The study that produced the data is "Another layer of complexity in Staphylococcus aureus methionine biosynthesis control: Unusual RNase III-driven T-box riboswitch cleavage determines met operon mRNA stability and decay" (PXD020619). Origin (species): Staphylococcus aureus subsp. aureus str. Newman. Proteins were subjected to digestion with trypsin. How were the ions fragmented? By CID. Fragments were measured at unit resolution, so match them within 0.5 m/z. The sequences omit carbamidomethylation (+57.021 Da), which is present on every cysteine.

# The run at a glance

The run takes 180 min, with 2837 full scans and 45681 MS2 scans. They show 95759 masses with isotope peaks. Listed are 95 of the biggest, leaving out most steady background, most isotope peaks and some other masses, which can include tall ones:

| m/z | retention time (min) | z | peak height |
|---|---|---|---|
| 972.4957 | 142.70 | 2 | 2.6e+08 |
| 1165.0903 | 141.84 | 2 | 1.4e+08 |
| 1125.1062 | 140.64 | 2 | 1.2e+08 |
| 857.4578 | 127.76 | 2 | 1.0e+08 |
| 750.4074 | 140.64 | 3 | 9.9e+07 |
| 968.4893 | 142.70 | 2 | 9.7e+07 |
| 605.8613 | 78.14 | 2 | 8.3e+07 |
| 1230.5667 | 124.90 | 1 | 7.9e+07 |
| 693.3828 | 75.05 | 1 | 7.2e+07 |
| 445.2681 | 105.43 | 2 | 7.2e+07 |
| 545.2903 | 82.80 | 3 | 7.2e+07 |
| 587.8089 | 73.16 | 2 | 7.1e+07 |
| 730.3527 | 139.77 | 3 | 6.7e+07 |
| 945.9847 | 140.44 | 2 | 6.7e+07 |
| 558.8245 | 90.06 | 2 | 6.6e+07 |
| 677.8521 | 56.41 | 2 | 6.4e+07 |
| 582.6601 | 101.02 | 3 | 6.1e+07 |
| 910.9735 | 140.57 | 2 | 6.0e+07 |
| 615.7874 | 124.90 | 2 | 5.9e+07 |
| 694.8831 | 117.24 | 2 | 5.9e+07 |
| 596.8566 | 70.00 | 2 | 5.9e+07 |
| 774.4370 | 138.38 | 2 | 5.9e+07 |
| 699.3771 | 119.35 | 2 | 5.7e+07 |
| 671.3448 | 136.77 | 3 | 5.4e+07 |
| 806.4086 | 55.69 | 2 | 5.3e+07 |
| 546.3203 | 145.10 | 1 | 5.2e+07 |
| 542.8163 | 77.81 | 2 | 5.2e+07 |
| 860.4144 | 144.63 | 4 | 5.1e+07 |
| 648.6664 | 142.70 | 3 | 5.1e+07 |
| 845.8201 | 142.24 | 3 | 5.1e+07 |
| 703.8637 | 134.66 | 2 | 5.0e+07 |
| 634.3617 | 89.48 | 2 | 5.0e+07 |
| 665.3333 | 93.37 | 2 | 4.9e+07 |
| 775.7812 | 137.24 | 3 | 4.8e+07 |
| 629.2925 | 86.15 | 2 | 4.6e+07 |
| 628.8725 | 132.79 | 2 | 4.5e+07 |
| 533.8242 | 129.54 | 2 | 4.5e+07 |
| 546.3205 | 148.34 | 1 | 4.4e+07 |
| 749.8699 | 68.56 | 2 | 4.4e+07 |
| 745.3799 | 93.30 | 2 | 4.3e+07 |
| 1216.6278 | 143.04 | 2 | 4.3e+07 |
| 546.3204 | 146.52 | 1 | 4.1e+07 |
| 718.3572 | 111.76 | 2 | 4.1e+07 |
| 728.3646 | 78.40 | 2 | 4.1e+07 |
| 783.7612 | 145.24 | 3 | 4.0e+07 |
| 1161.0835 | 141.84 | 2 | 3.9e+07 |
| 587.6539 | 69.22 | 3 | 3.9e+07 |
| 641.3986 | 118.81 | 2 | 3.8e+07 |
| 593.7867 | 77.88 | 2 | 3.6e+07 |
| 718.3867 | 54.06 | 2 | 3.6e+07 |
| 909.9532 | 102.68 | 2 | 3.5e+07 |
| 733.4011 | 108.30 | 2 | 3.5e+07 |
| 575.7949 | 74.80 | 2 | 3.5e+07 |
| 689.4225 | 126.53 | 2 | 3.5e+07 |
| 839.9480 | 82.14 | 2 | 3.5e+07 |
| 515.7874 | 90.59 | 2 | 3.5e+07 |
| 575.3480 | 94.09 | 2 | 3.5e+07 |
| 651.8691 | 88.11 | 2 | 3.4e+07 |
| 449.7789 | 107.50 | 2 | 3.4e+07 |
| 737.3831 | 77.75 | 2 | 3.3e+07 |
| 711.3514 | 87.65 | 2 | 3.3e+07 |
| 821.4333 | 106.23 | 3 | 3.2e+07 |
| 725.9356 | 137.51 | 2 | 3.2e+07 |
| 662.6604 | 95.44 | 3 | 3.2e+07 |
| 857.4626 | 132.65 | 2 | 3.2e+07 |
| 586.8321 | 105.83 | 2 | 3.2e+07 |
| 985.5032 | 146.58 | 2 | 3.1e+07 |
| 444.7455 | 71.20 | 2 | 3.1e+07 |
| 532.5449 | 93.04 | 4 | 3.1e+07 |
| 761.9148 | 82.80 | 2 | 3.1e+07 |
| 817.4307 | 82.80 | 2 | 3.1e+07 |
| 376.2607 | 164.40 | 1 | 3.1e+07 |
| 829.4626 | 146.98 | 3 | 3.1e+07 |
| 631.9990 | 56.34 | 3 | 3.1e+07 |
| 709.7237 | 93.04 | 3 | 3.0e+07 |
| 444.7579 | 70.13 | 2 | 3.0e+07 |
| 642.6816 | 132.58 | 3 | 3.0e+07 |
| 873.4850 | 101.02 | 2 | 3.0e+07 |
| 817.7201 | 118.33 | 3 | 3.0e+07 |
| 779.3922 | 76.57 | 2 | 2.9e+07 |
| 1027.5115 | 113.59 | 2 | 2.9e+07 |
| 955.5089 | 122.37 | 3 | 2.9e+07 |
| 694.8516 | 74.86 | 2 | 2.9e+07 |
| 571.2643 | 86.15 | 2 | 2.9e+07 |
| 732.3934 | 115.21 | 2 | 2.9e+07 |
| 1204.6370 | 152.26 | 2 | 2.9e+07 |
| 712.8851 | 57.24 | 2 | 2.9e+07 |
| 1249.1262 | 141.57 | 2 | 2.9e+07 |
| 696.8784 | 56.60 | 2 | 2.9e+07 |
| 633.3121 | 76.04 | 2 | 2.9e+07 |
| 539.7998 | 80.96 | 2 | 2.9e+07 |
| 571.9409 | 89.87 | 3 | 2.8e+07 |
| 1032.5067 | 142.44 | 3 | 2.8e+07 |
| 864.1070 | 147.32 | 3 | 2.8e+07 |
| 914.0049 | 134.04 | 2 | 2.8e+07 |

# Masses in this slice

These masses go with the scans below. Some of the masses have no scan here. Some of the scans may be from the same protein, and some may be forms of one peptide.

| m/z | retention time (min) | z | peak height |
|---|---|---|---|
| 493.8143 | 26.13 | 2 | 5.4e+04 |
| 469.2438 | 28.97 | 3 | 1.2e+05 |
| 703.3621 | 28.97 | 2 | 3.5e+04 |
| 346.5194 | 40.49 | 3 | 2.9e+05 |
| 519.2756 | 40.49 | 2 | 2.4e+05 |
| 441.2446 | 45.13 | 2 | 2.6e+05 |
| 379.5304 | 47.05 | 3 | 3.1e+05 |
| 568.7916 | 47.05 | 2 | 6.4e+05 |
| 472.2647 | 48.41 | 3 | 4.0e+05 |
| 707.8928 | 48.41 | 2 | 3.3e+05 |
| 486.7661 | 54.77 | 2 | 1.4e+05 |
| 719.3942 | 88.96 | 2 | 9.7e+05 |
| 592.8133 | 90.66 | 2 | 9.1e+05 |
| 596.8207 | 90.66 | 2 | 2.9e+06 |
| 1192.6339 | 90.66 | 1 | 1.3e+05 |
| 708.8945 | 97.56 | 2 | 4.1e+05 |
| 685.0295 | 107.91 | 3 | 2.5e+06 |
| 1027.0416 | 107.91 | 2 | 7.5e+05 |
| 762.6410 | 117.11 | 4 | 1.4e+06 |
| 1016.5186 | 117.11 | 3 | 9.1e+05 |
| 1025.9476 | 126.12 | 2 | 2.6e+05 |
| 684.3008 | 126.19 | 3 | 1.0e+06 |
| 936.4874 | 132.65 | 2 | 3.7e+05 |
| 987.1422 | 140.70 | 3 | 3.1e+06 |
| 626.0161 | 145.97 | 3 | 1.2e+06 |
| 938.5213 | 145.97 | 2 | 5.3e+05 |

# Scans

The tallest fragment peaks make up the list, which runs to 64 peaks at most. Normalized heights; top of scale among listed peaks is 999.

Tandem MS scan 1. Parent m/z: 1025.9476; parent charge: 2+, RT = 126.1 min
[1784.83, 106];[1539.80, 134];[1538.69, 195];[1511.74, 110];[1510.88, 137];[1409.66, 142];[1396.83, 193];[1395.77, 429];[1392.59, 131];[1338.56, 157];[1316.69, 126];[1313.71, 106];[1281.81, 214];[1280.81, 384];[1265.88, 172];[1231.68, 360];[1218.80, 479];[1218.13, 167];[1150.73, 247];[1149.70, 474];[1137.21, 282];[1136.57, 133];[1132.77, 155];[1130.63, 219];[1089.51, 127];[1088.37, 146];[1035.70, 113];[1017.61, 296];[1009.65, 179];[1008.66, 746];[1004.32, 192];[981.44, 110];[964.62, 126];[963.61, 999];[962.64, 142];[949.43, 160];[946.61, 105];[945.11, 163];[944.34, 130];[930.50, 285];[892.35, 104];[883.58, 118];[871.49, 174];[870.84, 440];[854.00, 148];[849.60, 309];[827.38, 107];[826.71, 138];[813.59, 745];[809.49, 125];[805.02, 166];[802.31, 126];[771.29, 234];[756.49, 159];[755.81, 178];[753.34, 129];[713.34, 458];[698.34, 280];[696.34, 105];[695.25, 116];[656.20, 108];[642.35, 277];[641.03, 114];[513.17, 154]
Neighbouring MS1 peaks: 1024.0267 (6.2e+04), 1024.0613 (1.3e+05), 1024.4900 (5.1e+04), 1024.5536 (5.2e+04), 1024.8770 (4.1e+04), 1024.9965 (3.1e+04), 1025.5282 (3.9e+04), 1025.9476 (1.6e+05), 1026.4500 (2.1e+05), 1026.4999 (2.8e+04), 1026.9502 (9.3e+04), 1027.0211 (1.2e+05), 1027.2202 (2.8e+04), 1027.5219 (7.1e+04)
Peak labels: y5 = 642.35; y6 = 713.34; y7 = 849.60; y8 = 963.61; y9 = 1149.70; y10 = 1280.81; y10^2 = 641.03; y11 = 1395.77; y11^2 = 698.34; y12 = 1510.88; y13^2 = 813.59; y14^2 = 870.84; b5 = 656.20; b6 = 771.29; b8 = 1088.37; b10 = 1338.56; b11 = 1409.66; b12 = 1538.69; y8-17 = 946.61; b6-18 = 753.34; b11-17 = 1392.59; y8 13C = 964.62; b8 13C = 1089.51; y9 13C = 1150.73; y10 13C = 1281.81; y11 13C = 1396.83; y12 13C = 1511.74; b12 13C = 1539.80
Proposed sequence: YFDDDDMWNK(+8.01)AENMLK(+8.01)
Certainty: 99%
From: Threonine--tRNA ligase (thrS, A6QHL6)

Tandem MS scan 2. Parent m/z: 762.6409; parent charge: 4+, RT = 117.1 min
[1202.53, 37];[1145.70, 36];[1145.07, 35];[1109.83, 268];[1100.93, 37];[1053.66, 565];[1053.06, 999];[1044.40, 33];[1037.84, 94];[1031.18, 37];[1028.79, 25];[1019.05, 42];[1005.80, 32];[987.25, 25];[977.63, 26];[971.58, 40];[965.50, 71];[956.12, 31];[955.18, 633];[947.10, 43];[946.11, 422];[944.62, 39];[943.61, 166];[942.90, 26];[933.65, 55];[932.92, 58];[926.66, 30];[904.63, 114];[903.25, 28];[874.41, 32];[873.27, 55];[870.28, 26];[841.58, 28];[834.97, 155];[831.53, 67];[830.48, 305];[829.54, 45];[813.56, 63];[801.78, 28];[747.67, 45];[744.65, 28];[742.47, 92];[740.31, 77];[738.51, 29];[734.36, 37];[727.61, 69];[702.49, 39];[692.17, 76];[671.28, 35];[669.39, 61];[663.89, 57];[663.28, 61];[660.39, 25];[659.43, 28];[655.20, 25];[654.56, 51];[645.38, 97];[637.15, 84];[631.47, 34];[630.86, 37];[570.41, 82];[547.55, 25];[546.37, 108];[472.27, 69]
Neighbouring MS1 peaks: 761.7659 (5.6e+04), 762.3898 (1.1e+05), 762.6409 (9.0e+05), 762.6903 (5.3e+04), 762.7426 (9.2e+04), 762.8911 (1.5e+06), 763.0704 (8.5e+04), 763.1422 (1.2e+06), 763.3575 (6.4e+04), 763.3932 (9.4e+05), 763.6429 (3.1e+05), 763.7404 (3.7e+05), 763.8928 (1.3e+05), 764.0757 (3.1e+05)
Peak labels: y4 = 546.37; y5 = 645.38; y7 = 830.48; y8 = 943.61; y10^2 = 570.41; y18^2 = 1053.66; b15^2 = 904.63; b16^2 = 955.18; b16^3 = 637.15; b18^2 = 1053.06; b19^2 = 1109.83; b22^3 = 834.97; y6-17 = 742.47; b16-18^2 = 946.11; y4 13C = 547.55; y7 13C = 831.53; y8 13C = 944.62
Proposed sequence: YIVDK(+8.01)EVSMGYDHVYTPVLANVDLYK(+8.01)
Certainty: 99%
From: Threonine--tRNA ligase (thrS, A6QHL6)

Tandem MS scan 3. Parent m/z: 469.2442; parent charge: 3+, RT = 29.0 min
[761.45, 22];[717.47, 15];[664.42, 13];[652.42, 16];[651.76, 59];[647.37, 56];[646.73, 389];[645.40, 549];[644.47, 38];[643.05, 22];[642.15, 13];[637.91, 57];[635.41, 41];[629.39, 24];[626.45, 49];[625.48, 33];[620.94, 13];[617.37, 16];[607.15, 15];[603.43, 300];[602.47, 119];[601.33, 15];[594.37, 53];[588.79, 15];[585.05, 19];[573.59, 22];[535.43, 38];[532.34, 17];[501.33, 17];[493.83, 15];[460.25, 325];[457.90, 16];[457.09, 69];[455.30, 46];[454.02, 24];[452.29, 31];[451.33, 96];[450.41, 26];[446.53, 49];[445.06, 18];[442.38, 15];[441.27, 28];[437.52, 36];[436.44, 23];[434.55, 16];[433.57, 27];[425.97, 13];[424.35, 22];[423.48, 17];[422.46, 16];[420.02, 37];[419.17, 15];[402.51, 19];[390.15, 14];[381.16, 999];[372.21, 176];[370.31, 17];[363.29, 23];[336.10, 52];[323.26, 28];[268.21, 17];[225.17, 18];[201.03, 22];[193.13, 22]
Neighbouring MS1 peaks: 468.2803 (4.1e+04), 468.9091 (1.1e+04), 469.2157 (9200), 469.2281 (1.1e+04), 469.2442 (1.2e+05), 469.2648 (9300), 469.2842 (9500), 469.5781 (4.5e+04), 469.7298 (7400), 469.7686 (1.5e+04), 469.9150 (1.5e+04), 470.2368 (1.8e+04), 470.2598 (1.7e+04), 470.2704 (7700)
Peak labels: y4 = 535.43; y6 = 761.45; y6^2 = 381.16; y9^2 = 603.43; y10^2 = 646.73; b5 = 645.40; b5^2 = 323.26; b7^2 = 436.44; b10^2 = 626.45
Proposed sequence: LSYR(+10.01)DPEDK(+8.01)EK(+8.01)
Certainty: 99%
From: Threonine--tRNA ligase (thrS, A6QHL6)

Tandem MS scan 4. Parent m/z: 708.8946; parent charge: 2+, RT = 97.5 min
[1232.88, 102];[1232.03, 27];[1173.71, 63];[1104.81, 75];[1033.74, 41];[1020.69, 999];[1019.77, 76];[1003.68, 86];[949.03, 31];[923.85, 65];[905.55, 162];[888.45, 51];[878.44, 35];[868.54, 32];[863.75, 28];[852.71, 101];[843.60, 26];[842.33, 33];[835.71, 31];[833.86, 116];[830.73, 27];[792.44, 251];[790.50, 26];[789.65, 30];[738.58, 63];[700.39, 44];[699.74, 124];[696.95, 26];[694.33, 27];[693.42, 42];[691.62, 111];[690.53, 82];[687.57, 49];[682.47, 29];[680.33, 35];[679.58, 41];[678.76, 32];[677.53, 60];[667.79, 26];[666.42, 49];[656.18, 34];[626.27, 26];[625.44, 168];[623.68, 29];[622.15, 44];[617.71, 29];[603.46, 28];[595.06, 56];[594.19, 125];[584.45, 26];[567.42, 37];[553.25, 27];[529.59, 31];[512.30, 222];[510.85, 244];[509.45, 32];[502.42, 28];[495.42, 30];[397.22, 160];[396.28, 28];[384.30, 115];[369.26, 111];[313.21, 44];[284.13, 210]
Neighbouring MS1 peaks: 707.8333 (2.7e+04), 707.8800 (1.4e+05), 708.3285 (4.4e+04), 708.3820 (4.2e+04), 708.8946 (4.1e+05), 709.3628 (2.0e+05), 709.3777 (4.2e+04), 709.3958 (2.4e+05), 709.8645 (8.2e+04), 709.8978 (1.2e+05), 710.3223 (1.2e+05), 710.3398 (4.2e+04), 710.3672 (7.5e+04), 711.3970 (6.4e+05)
Peak labels: y9 = 1020.69; y9^2 = 510.85; b4 = 397.22; b12 = 1232.88; y9-17 = 1003.68; a4 = 369.26; b3 or y2 = 284.13; prec-18^2 = 699.74
Proposed sequence: GEPIVVTK(+8.01)DEGVR(+10.01)
Certainty: 40%
From: Probable acetyl-CoA acyltransferase (NWMN_0346, A0A0H3K675), if the peptide is right

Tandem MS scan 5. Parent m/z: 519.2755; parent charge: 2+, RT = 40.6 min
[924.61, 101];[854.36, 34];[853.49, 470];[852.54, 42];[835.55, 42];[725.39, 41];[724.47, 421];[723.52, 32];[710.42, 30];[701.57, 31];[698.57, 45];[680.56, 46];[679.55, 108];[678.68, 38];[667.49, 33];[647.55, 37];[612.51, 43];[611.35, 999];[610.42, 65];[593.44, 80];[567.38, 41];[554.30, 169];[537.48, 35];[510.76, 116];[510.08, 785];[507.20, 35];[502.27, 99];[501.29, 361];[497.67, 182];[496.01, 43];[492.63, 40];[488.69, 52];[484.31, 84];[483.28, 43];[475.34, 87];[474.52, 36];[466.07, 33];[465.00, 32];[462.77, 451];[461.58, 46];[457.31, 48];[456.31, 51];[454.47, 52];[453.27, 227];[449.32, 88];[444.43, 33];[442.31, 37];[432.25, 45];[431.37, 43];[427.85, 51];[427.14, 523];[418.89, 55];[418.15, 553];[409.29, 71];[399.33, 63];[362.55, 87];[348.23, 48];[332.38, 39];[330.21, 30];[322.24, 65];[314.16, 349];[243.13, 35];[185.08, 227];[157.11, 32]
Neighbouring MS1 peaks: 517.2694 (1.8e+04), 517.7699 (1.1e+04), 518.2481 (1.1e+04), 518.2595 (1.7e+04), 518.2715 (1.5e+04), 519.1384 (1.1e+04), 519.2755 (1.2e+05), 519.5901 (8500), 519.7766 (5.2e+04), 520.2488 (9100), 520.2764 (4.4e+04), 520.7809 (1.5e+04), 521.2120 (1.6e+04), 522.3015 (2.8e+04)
Peak labels: y2 = 322.24; y3 = 453.27; y4 = 554.30; y5 = 611.35; y6 = 724.47; y6^2 = 362.55; y7 = 853.49; y8 = 924.61; y8^2 = 462.77; b3 = 314.16; b5 = 484.31; b4-18 = 409.29; b6-18 = 567.38; a2 = 157.11; a4 = 399.33; a5 = 456.31; y1 or b2 = 185.08; prec-18^2 = 510.08; y5 13C = 612.51; y6 13C = 725.39; y7 13C = 854.36
Proposed sequence: IAELGTMHR(+10.01)
Certainty: 99%
From: Threonine--tRNA ligase (thrS, A6QHL6)

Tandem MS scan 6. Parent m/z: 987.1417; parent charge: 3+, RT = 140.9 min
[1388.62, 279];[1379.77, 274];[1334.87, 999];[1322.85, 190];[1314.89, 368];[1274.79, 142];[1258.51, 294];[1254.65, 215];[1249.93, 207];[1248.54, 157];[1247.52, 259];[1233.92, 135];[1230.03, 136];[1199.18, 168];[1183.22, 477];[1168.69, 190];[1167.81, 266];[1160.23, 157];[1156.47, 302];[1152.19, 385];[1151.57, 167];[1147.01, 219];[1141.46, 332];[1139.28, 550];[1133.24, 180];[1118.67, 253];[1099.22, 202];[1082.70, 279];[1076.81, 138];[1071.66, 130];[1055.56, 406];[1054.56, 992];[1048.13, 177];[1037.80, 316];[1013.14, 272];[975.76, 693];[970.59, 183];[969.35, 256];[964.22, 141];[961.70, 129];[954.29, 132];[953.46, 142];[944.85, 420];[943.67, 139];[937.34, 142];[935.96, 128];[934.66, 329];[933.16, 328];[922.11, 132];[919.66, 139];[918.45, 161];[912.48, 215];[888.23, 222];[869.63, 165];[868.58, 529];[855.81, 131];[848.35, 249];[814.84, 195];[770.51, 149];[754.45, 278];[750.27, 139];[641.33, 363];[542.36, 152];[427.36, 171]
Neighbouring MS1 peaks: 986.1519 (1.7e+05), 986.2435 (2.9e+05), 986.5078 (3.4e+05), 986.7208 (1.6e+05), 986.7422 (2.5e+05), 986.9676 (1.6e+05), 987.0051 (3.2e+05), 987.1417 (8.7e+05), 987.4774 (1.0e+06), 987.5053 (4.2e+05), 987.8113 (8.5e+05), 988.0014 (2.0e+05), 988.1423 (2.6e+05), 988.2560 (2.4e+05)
Peak labels: y3 = 427.36; y4 = 542.36; y5 = 641.33; y6 = 754.45; y7 = 868.58; y8 = 1054.56; y9 = 1167.81; y10 = 1314.89; y13^2 = 848.35; y14^2 = 912.48; y18^2 = 1141.46; y22^2 = 1334.87; b19^2 = 1160.23; b23^2 = 1388.62; b8-18 = 918.45; b10-18 = 1118.67; b11-18 = 1247.52; b22-18^2 = 1322.85; y23^3 or b16-18^2 = 944.85; y7 13C = 869.63; y8 13C = 1055.56; y9 13C = 1168.69; b11-18 13C = 1248.54
Proposed sequence: QYGSQDQETVEK(+8.01)DEFIWNLVDEIR(+10.01)
Certainty: 99%
From: Threonine--tRNA ligase (thrS, A6QHL6)

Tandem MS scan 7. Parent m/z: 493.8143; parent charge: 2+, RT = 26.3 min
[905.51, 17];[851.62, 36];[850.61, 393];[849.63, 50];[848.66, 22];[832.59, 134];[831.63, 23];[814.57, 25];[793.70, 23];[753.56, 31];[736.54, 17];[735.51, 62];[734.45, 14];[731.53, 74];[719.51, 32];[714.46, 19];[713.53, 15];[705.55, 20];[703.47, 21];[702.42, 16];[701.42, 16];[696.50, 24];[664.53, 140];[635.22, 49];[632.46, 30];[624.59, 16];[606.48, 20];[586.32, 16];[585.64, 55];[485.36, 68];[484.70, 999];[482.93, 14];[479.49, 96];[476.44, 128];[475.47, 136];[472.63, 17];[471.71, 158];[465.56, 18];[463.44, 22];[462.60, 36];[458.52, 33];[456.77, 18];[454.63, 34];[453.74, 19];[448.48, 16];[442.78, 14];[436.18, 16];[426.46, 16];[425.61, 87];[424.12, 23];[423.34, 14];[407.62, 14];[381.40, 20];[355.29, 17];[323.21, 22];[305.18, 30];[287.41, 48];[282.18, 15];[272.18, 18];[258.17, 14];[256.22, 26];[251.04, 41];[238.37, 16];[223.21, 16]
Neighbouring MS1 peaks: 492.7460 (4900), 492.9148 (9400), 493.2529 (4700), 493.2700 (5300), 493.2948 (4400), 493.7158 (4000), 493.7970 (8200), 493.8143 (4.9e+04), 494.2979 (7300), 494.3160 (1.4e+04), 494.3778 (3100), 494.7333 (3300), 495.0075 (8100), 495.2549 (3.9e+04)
Peak labels: y2 = 256.22; y6 = 664.53; y7 = 793.70; y8 = 850.61; y8^2 = 425.61; b3 = 323.21; b6 = 632.46; b7 = 731.53; b8 = 832.59; b3-18 = 305.18; b8-18 = 814.57; prec-18^2 = 484.70; y8 13C = 851.62
Proposed sequence: K(+8.01)GEPIVVTK(+8.01)
Certainty: 99%
From: Probable acetyl-CoA acyltransferase (NWMN_0346, A0A0H3K675)

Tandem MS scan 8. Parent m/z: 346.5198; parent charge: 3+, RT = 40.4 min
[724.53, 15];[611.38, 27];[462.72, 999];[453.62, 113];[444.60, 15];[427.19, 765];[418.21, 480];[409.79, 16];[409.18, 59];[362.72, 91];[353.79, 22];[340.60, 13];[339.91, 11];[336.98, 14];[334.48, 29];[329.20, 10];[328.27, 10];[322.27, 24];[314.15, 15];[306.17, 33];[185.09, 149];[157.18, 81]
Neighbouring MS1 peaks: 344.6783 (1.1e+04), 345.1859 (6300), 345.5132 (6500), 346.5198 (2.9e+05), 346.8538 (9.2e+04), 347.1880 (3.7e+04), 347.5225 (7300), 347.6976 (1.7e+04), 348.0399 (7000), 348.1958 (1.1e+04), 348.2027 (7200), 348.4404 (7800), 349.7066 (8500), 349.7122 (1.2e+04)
The same neutral mass as scan 5, at another charge and at about the same time. Shared peaks include scan 5's y2, y5, y6^2 and y8^2.
Peak labels: y2 = 322.27; y5 = 611.38; y5^2 = 306.17; y6^2 = 362.72; y8^2 = 462.72; y6-18^2 = 353.79; b4-18 = 409.18; a2 = 157.18; y1 or b2 = 185.09; b8-18^2 or y7-18^2 = 418.21; y8-18^2 or y3 = 453.62
Proposed sequence: IAELGTMHR(+10.01)
Certainty: 99%
From: Threonine--tRNA ligase (thrS, A6QHL6)

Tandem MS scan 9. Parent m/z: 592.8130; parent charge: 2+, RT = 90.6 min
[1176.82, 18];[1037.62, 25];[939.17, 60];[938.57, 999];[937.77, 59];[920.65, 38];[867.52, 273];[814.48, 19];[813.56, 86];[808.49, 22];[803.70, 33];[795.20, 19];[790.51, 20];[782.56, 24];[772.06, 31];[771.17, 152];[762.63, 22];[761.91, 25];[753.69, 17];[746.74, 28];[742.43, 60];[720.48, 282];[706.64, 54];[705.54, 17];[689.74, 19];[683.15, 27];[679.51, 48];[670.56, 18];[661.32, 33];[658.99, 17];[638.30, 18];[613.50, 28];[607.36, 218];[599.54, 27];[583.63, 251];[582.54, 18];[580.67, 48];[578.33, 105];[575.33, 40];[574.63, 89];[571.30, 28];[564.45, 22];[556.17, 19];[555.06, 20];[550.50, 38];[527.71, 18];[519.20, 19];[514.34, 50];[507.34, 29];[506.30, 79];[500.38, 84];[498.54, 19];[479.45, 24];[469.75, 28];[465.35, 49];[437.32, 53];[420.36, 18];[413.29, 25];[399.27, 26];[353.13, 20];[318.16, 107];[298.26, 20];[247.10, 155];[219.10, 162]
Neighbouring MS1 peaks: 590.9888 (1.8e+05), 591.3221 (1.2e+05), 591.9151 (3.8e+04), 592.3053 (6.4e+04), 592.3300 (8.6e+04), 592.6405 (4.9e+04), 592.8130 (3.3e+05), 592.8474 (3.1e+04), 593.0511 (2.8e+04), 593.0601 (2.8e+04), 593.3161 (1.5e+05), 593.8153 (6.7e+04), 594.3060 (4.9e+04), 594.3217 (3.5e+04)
Peak labels: y4 = 506.30; y5 = 607.36; y6 = 720.48; y7 = 867.52; y8 = 938.57; y9 = 1037.62; b2 = 247.10; b3 = 318.16; b4 = 465.35; b5 = 578.33; b6 = 679.51; b7 = 808.49; b7-18 = 790.51; a2 = 219.10; a4 = 437.32; a5 = 550.50; prec-18^2 = 583.63; y4 13C = 507.34
Proposed sequence: FVAFLTEETK
Certainty: 99%
From: Threonine--tRNA ligase (thrS, A6QHL6)

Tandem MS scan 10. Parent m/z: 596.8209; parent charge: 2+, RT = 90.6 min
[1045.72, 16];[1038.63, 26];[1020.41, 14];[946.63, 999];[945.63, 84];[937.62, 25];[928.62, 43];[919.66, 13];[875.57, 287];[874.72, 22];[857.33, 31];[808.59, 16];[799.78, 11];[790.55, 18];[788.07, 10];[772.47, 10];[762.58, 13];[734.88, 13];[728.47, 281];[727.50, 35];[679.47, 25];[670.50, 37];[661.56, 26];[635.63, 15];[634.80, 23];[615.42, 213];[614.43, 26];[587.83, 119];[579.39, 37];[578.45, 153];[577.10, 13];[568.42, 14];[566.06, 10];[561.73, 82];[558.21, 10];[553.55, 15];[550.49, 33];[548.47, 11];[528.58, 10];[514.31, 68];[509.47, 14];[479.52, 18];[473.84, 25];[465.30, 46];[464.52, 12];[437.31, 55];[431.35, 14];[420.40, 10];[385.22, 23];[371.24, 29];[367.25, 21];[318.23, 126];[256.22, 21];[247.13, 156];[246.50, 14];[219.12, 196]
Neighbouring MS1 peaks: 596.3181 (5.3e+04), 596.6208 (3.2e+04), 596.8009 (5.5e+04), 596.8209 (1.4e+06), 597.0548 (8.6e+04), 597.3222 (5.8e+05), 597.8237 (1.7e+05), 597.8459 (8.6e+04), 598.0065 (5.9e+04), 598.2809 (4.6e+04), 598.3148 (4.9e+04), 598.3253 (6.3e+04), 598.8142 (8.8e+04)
Relative to scan 9, this peptide measures about 8.02 Da heavier. Shared peaks include that scan's b2, b3, b4, b5 and b6. Moved by the same mass: scan 9's y4 to 514.31, y5 to 615.42, y6 to 728.47, y7 to 875.57, y8 to 946.63.
Peak labels: y2 = 256.22; y3 = 385.22; y4 = 514.31; y5 = 615.42; y6 = 728.47; y7 = 875.57; y8 = 946.63; y8^2 = 473.84; b2 = 247.13; b3 = 318.23; b4 = 465.30; b5 = 578.45; b6 = 679.47; b8 = 937.62; b9 = 1038.63; y3-18 = 367.25; y8-18 = 928.62; b6-18 = 661.56; a2 = 219.12; a4 = 437.31; a5 = 550.49; prec-18^2 = 587.83; b5 13C = 579.39
Proposed sequence: FVAFLTEETK(+8.01)
Certainty: 99%
From: Threonine--tRNA ligase (thrS, A6QHL6)

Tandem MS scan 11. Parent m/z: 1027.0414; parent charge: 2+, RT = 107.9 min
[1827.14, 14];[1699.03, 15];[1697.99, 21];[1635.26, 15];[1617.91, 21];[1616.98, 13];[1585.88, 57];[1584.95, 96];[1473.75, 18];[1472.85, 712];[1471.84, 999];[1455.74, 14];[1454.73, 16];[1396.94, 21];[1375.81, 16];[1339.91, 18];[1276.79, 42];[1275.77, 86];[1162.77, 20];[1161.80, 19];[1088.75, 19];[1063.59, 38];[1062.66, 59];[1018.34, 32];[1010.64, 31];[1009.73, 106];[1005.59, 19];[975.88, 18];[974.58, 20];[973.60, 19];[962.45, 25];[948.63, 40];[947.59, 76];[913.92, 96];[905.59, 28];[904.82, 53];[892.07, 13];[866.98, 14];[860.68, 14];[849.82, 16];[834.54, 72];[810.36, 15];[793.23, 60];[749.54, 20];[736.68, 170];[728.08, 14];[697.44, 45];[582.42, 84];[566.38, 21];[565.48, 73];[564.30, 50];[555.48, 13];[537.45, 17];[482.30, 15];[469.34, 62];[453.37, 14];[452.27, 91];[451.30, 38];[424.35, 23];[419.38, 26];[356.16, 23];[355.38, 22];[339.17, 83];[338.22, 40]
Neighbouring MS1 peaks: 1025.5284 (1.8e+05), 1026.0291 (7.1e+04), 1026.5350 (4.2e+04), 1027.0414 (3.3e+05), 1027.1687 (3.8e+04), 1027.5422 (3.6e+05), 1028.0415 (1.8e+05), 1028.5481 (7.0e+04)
Peak labels: y3 = 419.38; y5 = 697.44; y6 = 834.54; y7 = 947.59; y8 = 1062.66; y10 = 1275.77; y12 = 1471.84; y12^2 = 736.68; y13 = 1584.95; y13^2 = 793.23; y14 = 1697.99; y15^2 = 913.92; b3 = 356.16; b4 = 469.34; b5 = 582.42; b3-18 = 338.22; b3-17 = 339.17; b4-18 = 451.30; b4-17 = 452.27; b5-17 = 565.48; b10-18 = 1088.75; b14-18 = 1616.98; b14-17 = 1617.91; prec-18^2 = 1018.34; b4-17 13C = 453.37; b5-17 13C = 566.38; y7 13C = 948.63; y8 13C = 1063.59; y10 13C = 1276.79; y12 13C = 1472.85; y13 13C = 1585.88; y14 13C = 1699.03
Proposed sequence: QVQIIPVNVDLHYDYAR(+10.01)
Certainty: 99%
From: Threonine--tRNA ligase (thrS, A6QHL6)

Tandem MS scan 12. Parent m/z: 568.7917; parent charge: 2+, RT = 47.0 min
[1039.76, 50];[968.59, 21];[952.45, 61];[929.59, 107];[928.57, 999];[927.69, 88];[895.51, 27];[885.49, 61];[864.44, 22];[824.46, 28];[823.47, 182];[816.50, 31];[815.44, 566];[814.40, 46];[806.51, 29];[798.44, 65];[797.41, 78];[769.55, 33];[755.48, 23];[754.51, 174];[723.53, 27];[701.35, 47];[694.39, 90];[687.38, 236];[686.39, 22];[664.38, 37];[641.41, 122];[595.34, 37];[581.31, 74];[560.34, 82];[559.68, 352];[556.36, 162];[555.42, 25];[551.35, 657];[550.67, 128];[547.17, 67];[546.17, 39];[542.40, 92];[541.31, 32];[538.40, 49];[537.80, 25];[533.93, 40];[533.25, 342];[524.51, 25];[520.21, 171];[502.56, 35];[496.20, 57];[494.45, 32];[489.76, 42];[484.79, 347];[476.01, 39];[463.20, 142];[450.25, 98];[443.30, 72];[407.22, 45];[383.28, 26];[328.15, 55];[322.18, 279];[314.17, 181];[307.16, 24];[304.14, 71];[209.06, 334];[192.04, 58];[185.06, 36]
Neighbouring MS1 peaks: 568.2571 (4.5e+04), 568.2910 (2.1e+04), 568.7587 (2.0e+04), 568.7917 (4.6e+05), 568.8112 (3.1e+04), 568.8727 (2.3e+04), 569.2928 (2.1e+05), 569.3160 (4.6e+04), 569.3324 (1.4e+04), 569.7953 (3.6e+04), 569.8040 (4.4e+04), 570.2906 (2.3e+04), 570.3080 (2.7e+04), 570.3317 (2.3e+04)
Peak labels: y1 = 185.06; y2 = 314.17; y3 = 443.30; y4 = 556.36; y5 = 687.38; y6 = 815.44; y7 = 928.57; y8^2 = 533.25; b2 = 209.06; b3 = 322.18; b4 = 450.25; b5 = 581.31; b6 = 694.39; b7 = 823.47; b8 = 952.45; y4-18 = 538.40; y6-18 = 797.41; b3-18 = 304.14; b7-17 = 806.51; prec-18^2 = 559.68; y6 13C = 816.50; b7 13C = 824.46; y7 13C = 929.59
Proposed sequence: AHLQMLEER(+10.01)
Certainty: 99%
From: Threonine--tRNA ligase (thrS, A6QHL6)

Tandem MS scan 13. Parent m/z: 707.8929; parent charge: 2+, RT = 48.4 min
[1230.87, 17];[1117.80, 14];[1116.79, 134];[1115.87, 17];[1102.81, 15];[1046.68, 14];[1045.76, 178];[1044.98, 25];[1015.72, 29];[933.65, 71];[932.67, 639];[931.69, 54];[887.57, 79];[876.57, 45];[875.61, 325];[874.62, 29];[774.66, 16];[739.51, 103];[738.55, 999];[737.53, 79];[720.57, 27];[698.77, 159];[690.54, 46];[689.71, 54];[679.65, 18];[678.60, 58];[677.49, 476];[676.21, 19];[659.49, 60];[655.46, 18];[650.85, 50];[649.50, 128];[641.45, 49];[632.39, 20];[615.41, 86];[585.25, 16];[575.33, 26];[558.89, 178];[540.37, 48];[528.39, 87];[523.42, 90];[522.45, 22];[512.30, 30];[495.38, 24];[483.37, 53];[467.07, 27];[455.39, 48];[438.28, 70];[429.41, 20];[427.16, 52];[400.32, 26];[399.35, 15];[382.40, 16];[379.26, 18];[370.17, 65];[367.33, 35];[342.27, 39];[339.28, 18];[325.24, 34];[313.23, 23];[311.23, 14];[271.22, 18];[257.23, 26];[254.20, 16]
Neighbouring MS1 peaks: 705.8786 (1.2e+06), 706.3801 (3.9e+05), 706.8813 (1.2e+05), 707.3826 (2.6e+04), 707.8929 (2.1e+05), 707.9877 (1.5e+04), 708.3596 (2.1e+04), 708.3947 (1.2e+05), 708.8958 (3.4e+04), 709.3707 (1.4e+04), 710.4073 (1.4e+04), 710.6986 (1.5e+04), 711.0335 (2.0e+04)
Peak labels: y3 = 313.23; y4 = 400.32; y6 = 528.39; y7 = 641.45; y8 = 738.55; y9 = 875.61; y10 = 932.67; y10^2 = 467.07; y11 = 1045.76; y12 = 1116.79; y12^2 = 558.89; y13^2 = 615.41; b6 = 483.37; b7 = 540.37; b8 = 677.49; b10 = 887.57; b12 = 1015.72; y8-18 = 720.57; b7-18 = 522.45; b8-18 = 659.49; a5 = 342.27; a6 = 455.39; a7 = 512.30; a8 = 649.50; y11^2 or b7-17 = 523.42; prec-18^2 = 698.77; b8 13C = 678.60; y8 13C = 739.51; y9 13C = 876.57; y10 13C = 933.65; y11 13C = 1046.68; y12 13C = 1117.80
Proposed sequence: GGAIALGHPIGASGAR(+10.01)
Certainty: 99%
From: Probable acetyl-CoA acyltransferase (NWMN_0346, A0A0H3K675)

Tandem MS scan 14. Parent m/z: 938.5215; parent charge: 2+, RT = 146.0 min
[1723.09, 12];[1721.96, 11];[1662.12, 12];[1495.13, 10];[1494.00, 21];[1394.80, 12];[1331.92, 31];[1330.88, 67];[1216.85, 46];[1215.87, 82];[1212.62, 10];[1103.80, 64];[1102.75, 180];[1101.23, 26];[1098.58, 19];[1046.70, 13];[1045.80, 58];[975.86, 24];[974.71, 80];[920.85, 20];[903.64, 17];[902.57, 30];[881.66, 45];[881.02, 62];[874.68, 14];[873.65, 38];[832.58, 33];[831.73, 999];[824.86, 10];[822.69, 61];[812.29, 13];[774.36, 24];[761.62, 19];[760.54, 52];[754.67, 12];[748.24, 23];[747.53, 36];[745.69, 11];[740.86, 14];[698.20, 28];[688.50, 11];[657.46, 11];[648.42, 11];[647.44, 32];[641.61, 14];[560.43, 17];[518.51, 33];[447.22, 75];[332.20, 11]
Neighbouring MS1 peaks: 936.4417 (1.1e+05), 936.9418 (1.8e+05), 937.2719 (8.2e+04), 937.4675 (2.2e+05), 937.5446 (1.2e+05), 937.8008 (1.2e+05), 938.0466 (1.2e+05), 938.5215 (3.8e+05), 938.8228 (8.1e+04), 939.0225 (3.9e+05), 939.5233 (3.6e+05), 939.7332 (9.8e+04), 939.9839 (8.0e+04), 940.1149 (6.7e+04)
Peak labels: y4 = 518.51; y5 = 647.44; y6 = 760.54; y7 = 873.65; y8 = 974.71; y9 = 1045.80; y10 = 1102.75; y11 = 1215.87; y12 = 1330.88; y13 = 1494.00; y13^2 = 747.53; y15^2 = 831.73; y16^2 = 881.02; b7 = 774.36; b9 = 902.57; b16 = 1721.96; y15-18^2 = 822.69; y5 13C = 648.42; y6 13C = 761.62; y7 13C = 874.68; b9 13C = 903.64; y8 13C = 975.86; y9 13C = 1046.70; y10 13C = 1103.80; y11 13C = 1216.85; y12 13C = 1331.92; y13 13C = 1495.13; b16 13C = 1723.09
Proposed sequence: DVPAYDLGATLIEHIIK(+8.01)
Certainty: 99%
From: Probable acetyl-CoA acyltransferase (NWMN_0346, A0A0H3K675)

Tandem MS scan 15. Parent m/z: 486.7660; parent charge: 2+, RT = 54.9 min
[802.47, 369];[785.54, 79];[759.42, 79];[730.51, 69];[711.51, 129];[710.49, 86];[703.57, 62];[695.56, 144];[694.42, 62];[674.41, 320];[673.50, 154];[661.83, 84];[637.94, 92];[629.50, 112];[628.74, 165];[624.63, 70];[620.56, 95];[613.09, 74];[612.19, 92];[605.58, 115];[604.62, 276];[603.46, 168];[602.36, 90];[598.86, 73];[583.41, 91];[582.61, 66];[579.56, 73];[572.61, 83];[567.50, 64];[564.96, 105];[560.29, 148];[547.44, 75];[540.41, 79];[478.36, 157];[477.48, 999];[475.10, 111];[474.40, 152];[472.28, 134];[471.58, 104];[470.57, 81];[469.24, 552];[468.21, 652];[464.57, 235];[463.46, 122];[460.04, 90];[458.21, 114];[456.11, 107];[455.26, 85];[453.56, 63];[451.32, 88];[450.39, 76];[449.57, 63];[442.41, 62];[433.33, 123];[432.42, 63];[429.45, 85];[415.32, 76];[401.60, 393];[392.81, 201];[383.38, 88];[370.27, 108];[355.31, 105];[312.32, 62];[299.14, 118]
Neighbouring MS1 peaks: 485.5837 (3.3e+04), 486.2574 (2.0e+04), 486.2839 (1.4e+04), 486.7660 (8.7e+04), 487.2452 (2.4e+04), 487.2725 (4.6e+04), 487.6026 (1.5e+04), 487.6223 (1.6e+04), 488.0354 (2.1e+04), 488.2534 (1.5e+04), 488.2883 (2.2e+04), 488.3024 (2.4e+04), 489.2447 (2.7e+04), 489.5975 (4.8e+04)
Peak labels: y3 = 433.33; y5 = 603.46; y6 = 674.41; y7 = 802.47; y7^2 = 401.60; b3 = 299.14; b4 = 370.27; b6 = 540.41; b7 = 703.57; y3-18 = 415.32; y7-17 = 785.54; prec-18^2 = 477.48
Proposed sequence: GIQALGYDK(+8.01)
Certainty: 99%
From: Uncharacterized protein (NWMN_0011, A0A0H3KD65)

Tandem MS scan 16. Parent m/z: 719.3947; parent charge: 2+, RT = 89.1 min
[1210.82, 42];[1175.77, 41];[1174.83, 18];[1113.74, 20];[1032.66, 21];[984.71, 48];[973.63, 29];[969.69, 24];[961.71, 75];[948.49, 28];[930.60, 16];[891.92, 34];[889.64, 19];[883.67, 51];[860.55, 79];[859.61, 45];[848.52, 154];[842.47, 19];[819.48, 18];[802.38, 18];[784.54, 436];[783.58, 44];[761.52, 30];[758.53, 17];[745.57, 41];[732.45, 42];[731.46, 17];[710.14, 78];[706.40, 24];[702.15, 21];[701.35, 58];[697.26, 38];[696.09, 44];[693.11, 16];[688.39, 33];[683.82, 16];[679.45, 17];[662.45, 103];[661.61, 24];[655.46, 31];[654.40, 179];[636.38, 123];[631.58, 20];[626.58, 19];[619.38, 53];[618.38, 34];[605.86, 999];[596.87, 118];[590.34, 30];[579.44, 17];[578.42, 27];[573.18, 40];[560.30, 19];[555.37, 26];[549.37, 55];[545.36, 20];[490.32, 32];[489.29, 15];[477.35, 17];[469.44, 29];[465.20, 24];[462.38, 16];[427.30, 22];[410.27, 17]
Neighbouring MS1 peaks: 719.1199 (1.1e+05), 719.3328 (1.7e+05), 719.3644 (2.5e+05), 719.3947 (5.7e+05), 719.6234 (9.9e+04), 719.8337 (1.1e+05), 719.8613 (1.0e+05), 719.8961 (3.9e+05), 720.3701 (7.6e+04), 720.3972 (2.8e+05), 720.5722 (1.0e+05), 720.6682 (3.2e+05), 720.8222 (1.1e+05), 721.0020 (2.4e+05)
Peak labels: y4 = 469.44; y7 = 784.54; y8 = 883.67; y9 = 984.71; y10 = 1113.74; y11 = 1210.82; y11^2 = 605.86; y12^2 = 662.45; b6 = 555.37; b7 = 654.40; b10 = 969.69; y11-18^2 = 596.87; b7-18 = 636.38; b7 13C = 655.46
Proposed sequence: GGLPETVPAFTVNK(+8.01)
Certainty: 99%
From: Probable acetyl-CoA acyltransferase (NWMN_0346, A0A0H3K675)

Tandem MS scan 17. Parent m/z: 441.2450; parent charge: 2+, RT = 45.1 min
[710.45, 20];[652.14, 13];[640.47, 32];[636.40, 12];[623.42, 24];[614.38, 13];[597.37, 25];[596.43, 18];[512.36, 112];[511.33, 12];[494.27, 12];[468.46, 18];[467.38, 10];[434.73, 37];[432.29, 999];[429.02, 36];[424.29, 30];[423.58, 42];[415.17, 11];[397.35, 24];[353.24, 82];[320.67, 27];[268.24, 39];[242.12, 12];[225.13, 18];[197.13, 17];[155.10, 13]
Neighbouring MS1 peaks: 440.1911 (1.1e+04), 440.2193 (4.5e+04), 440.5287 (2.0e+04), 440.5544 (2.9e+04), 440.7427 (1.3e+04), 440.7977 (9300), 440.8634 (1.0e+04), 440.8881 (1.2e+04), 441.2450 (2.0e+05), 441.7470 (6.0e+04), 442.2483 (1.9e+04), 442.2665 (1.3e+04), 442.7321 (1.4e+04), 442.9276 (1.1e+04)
Peak labels: y2 = 268.24; y3 = 397.35; y4 = 512.36; y5 = 640.47; y5^2 = 320.67; b5 = 614.38; y5-17 = 623.42; b3-17 = 353.24; b5-17 = 597.37; prec-18^2 = 432.29
Proposed sequence: QLQDELK(+8.01)
Certainty: 99%
From: Threonine--tRNA ligase (thrS, A6QHL6)

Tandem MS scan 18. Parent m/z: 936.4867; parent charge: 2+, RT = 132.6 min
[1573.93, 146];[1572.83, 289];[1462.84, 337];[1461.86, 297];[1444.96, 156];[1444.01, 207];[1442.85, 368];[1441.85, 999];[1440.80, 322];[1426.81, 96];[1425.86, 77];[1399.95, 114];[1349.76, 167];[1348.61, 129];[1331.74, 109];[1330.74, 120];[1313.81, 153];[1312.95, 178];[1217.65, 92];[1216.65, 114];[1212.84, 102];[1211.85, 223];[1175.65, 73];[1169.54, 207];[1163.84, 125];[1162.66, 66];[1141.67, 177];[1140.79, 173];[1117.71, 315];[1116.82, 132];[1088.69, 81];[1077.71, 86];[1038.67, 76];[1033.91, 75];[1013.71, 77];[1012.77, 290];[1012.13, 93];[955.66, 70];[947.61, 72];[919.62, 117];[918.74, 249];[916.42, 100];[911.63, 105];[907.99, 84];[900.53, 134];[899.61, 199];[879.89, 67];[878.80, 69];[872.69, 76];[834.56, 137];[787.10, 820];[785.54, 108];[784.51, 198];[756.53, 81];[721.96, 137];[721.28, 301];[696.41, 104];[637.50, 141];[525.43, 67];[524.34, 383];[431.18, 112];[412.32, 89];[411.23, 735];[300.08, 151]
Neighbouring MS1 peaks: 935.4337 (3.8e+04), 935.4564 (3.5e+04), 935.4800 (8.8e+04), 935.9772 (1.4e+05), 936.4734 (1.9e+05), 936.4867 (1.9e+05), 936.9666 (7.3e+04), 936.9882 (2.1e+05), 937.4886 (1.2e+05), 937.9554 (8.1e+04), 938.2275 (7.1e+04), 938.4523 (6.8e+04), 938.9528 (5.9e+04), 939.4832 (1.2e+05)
Peak labels: y3 = 411.23; y4 = 524.34; y5 = 637.50; y6 = 784.51; y7 = 899.61; y8 = 1012.77; y9 = 1140.79; y10 = 1211.85; y11 = 1312.95; y12 = 1399.95; b10 = 1088.69; b12 = 1348.61; b13 = 1461.86; b9-18 = 955.66; b12-18 = 1330.74; y3 13C = 412.32; y4 13C = 525.43; y6 13C = 785.54; y7 13C = 900.53; y8 13C = 1013.71; y10 13C = 1212.84; y11 13C = 1313.81; b13 13C = 1462.84
Proposed sequence: EETLSTAQLDFLLPER(+10.01)
Certainty: 99%
From: Threonine--tRNA ligase (thrS, A6QHL6)

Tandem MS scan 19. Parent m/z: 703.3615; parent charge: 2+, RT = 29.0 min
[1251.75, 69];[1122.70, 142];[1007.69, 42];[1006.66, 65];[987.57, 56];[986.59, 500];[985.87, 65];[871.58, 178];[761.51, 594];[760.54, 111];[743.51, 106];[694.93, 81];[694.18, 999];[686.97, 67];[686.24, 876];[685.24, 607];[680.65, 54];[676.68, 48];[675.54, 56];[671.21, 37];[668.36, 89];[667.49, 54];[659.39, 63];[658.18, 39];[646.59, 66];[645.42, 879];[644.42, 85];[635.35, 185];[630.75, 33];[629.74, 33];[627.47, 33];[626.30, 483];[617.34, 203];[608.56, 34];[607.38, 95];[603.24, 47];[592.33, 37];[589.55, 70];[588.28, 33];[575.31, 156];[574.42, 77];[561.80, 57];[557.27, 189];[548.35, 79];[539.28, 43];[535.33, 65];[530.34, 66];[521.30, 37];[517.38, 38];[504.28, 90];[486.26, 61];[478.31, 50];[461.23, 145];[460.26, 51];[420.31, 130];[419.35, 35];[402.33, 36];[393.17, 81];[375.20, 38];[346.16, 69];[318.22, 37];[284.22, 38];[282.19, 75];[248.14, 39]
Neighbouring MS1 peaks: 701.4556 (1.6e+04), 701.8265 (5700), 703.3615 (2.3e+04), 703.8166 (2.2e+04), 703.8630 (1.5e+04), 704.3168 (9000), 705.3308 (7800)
Same neutral mass as scan 3, at another charge and at about the same time. Shared peaks include that scan's b5, b10^2, y4 and y6.
Peak labels: y2 = 284.22; y3 = 420.31; y4 = 535.33; y6 = 761.51; b4 = 530.34; b5 = 645.42; b7 = 871.58; b8 = 986.59; b9 = 1122.70; b10 = 1251.75; b10^2 = 626.30; y3-18 = 402.33; y4-18 = 517.38; y6-18 = 743.51; a5 or b10-18^2 = 617.34; prec-18^2 = 694.18; b5 13C = 646.59; b8 13C = 987.57
Proposed sequence: LSYR(+10.01)DPEDK(+8.01)EK(+8.01)
Certainty: 99%
From: Threonine--tRNA ligase (thrS, A6QHL6)

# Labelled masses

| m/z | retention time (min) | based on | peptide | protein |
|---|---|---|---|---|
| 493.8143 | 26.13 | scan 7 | K(+8.01)GEPIVVTK(+8.01) | Probable acetyl-CoA acyltransferase (A0A0H3K675) |
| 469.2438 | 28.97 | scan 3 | LSYR(+10.01)DPEDK(+8.01)EK(+8.01) | thrS |
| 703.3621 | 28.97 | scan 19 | LSYR(+10.01)DPEDK(+8.01)EK(+8.01) | thrS |
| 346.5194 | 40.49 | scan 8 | IAELGTMHR(+10.01) | thrS |
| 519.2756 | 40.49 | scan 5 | IAELGTMHR(+10.01) | thrS |
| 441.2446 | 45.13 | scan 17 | QLQDELK(+8.01) | thrS |
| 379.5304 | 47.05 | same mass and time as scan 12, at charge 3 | AHLQMLEER(+10.01) | thrS |
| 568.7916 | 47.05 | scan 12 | AHLQMLEER(+10.01) | thrS |
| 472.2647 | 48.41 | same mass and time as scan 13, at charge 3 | GGAIALGHPIGASGAR(+10.01) | Probable acetyl-CoA acyltransferase (A0A0H3K675) |
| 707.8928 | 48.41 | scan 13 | GGAIALGHPIGASGAR(+10.01) | Probable acetyl-CoA acyltransferase (A0A0H3K675) |
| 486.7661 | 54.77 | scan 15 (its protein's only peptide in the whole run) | GIQALGYDK(+8.01) | Uncharacterized protein (A0A0H3KD65) (rests on one peptide) |
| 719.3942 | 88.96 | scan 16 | GGLPETVPAFTVNK(+8.01) | Probable acetyl-CoA acyltransferase (A0A0H3K675) |
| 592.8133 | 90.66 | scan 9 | FVAFLTEETK | thrS |
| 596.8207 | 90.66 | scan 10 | FVAFLTEETK(+8.01) | thrS |
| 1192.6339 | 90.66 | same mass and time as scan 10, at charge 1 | FVAFLTEETK(+8.01) | thrS |
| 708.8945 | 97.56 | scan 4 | GEPIVVTK(+8.01)DEGVR(+10.01) (only a guess) | Probable acetyl-CoA acyltransferase (A0A0H3K675), if the peptide is right |
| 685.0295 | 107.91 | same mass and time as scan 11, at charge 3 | QVQIIPVNVDLHYDYAR(+10.01) | thrS |
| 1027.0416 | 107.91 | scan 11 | QVQIIPVNVDLHYDYAR(+10.01) | thrS |
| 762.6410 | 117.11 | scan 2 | YIVDK(+8.01)EVSMGYDHVYTPVLANVDLYK(+8.01) | thrS |
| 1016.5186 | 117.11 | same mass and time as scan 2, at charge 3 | YIVDK(+8.01)EVSMGYDHVYTPVLANVDLYK(+8.01) | thrS |
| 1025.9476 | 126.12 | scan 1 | YFDDDDMWNK(+8.01)AENMLK(+8.01) | thrS |
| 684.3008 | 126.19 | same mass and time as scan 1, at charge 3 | YFDDDDMWNK(+8.01)AENMLK(+8.01) | thrS |
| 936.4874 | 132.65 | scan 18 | EETLSTAQLDFLLPER(+10.01) | thrS |
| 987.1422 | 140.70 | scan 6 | QYGSQDQETVEK(+8.01)DEFIWNLVDEIR(+10.01) | thrS |
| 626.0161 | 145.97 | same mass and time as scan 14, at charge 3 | DVPAYDLGATLIEHIIK(+8.01) | Probable acetyl-CoA acyltransferase (A0A0H3K675) |
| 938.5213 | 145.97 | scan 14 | DVPAYDLGATLIEHIIK(+8.01) | Probable acetyl-CoA acyltransferase (A0A0H3K675) |

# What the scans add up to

- Scans 1, 2, 3, 5, 6, 8, 9, 10, 11, 12, 17, 18 and 19: 10 peptides of Threonine--tRNA ligase (thrS, A6QHL6). These scans cover residues 230-238, 280-305, 357-365, 422-448, 483-498, 527-536, 547-570 and 617-640 of its 645 residues.
- Scans 7, 13, 14 and 16: 4 peptides of Probable acetyl-CoA acyltransferase (NWMN_0346, A0A0H3K675). These scans cover residues 23-39, 73-86, 208-216 and 342-357 of its 393 residues. Scan 4 may belong here too.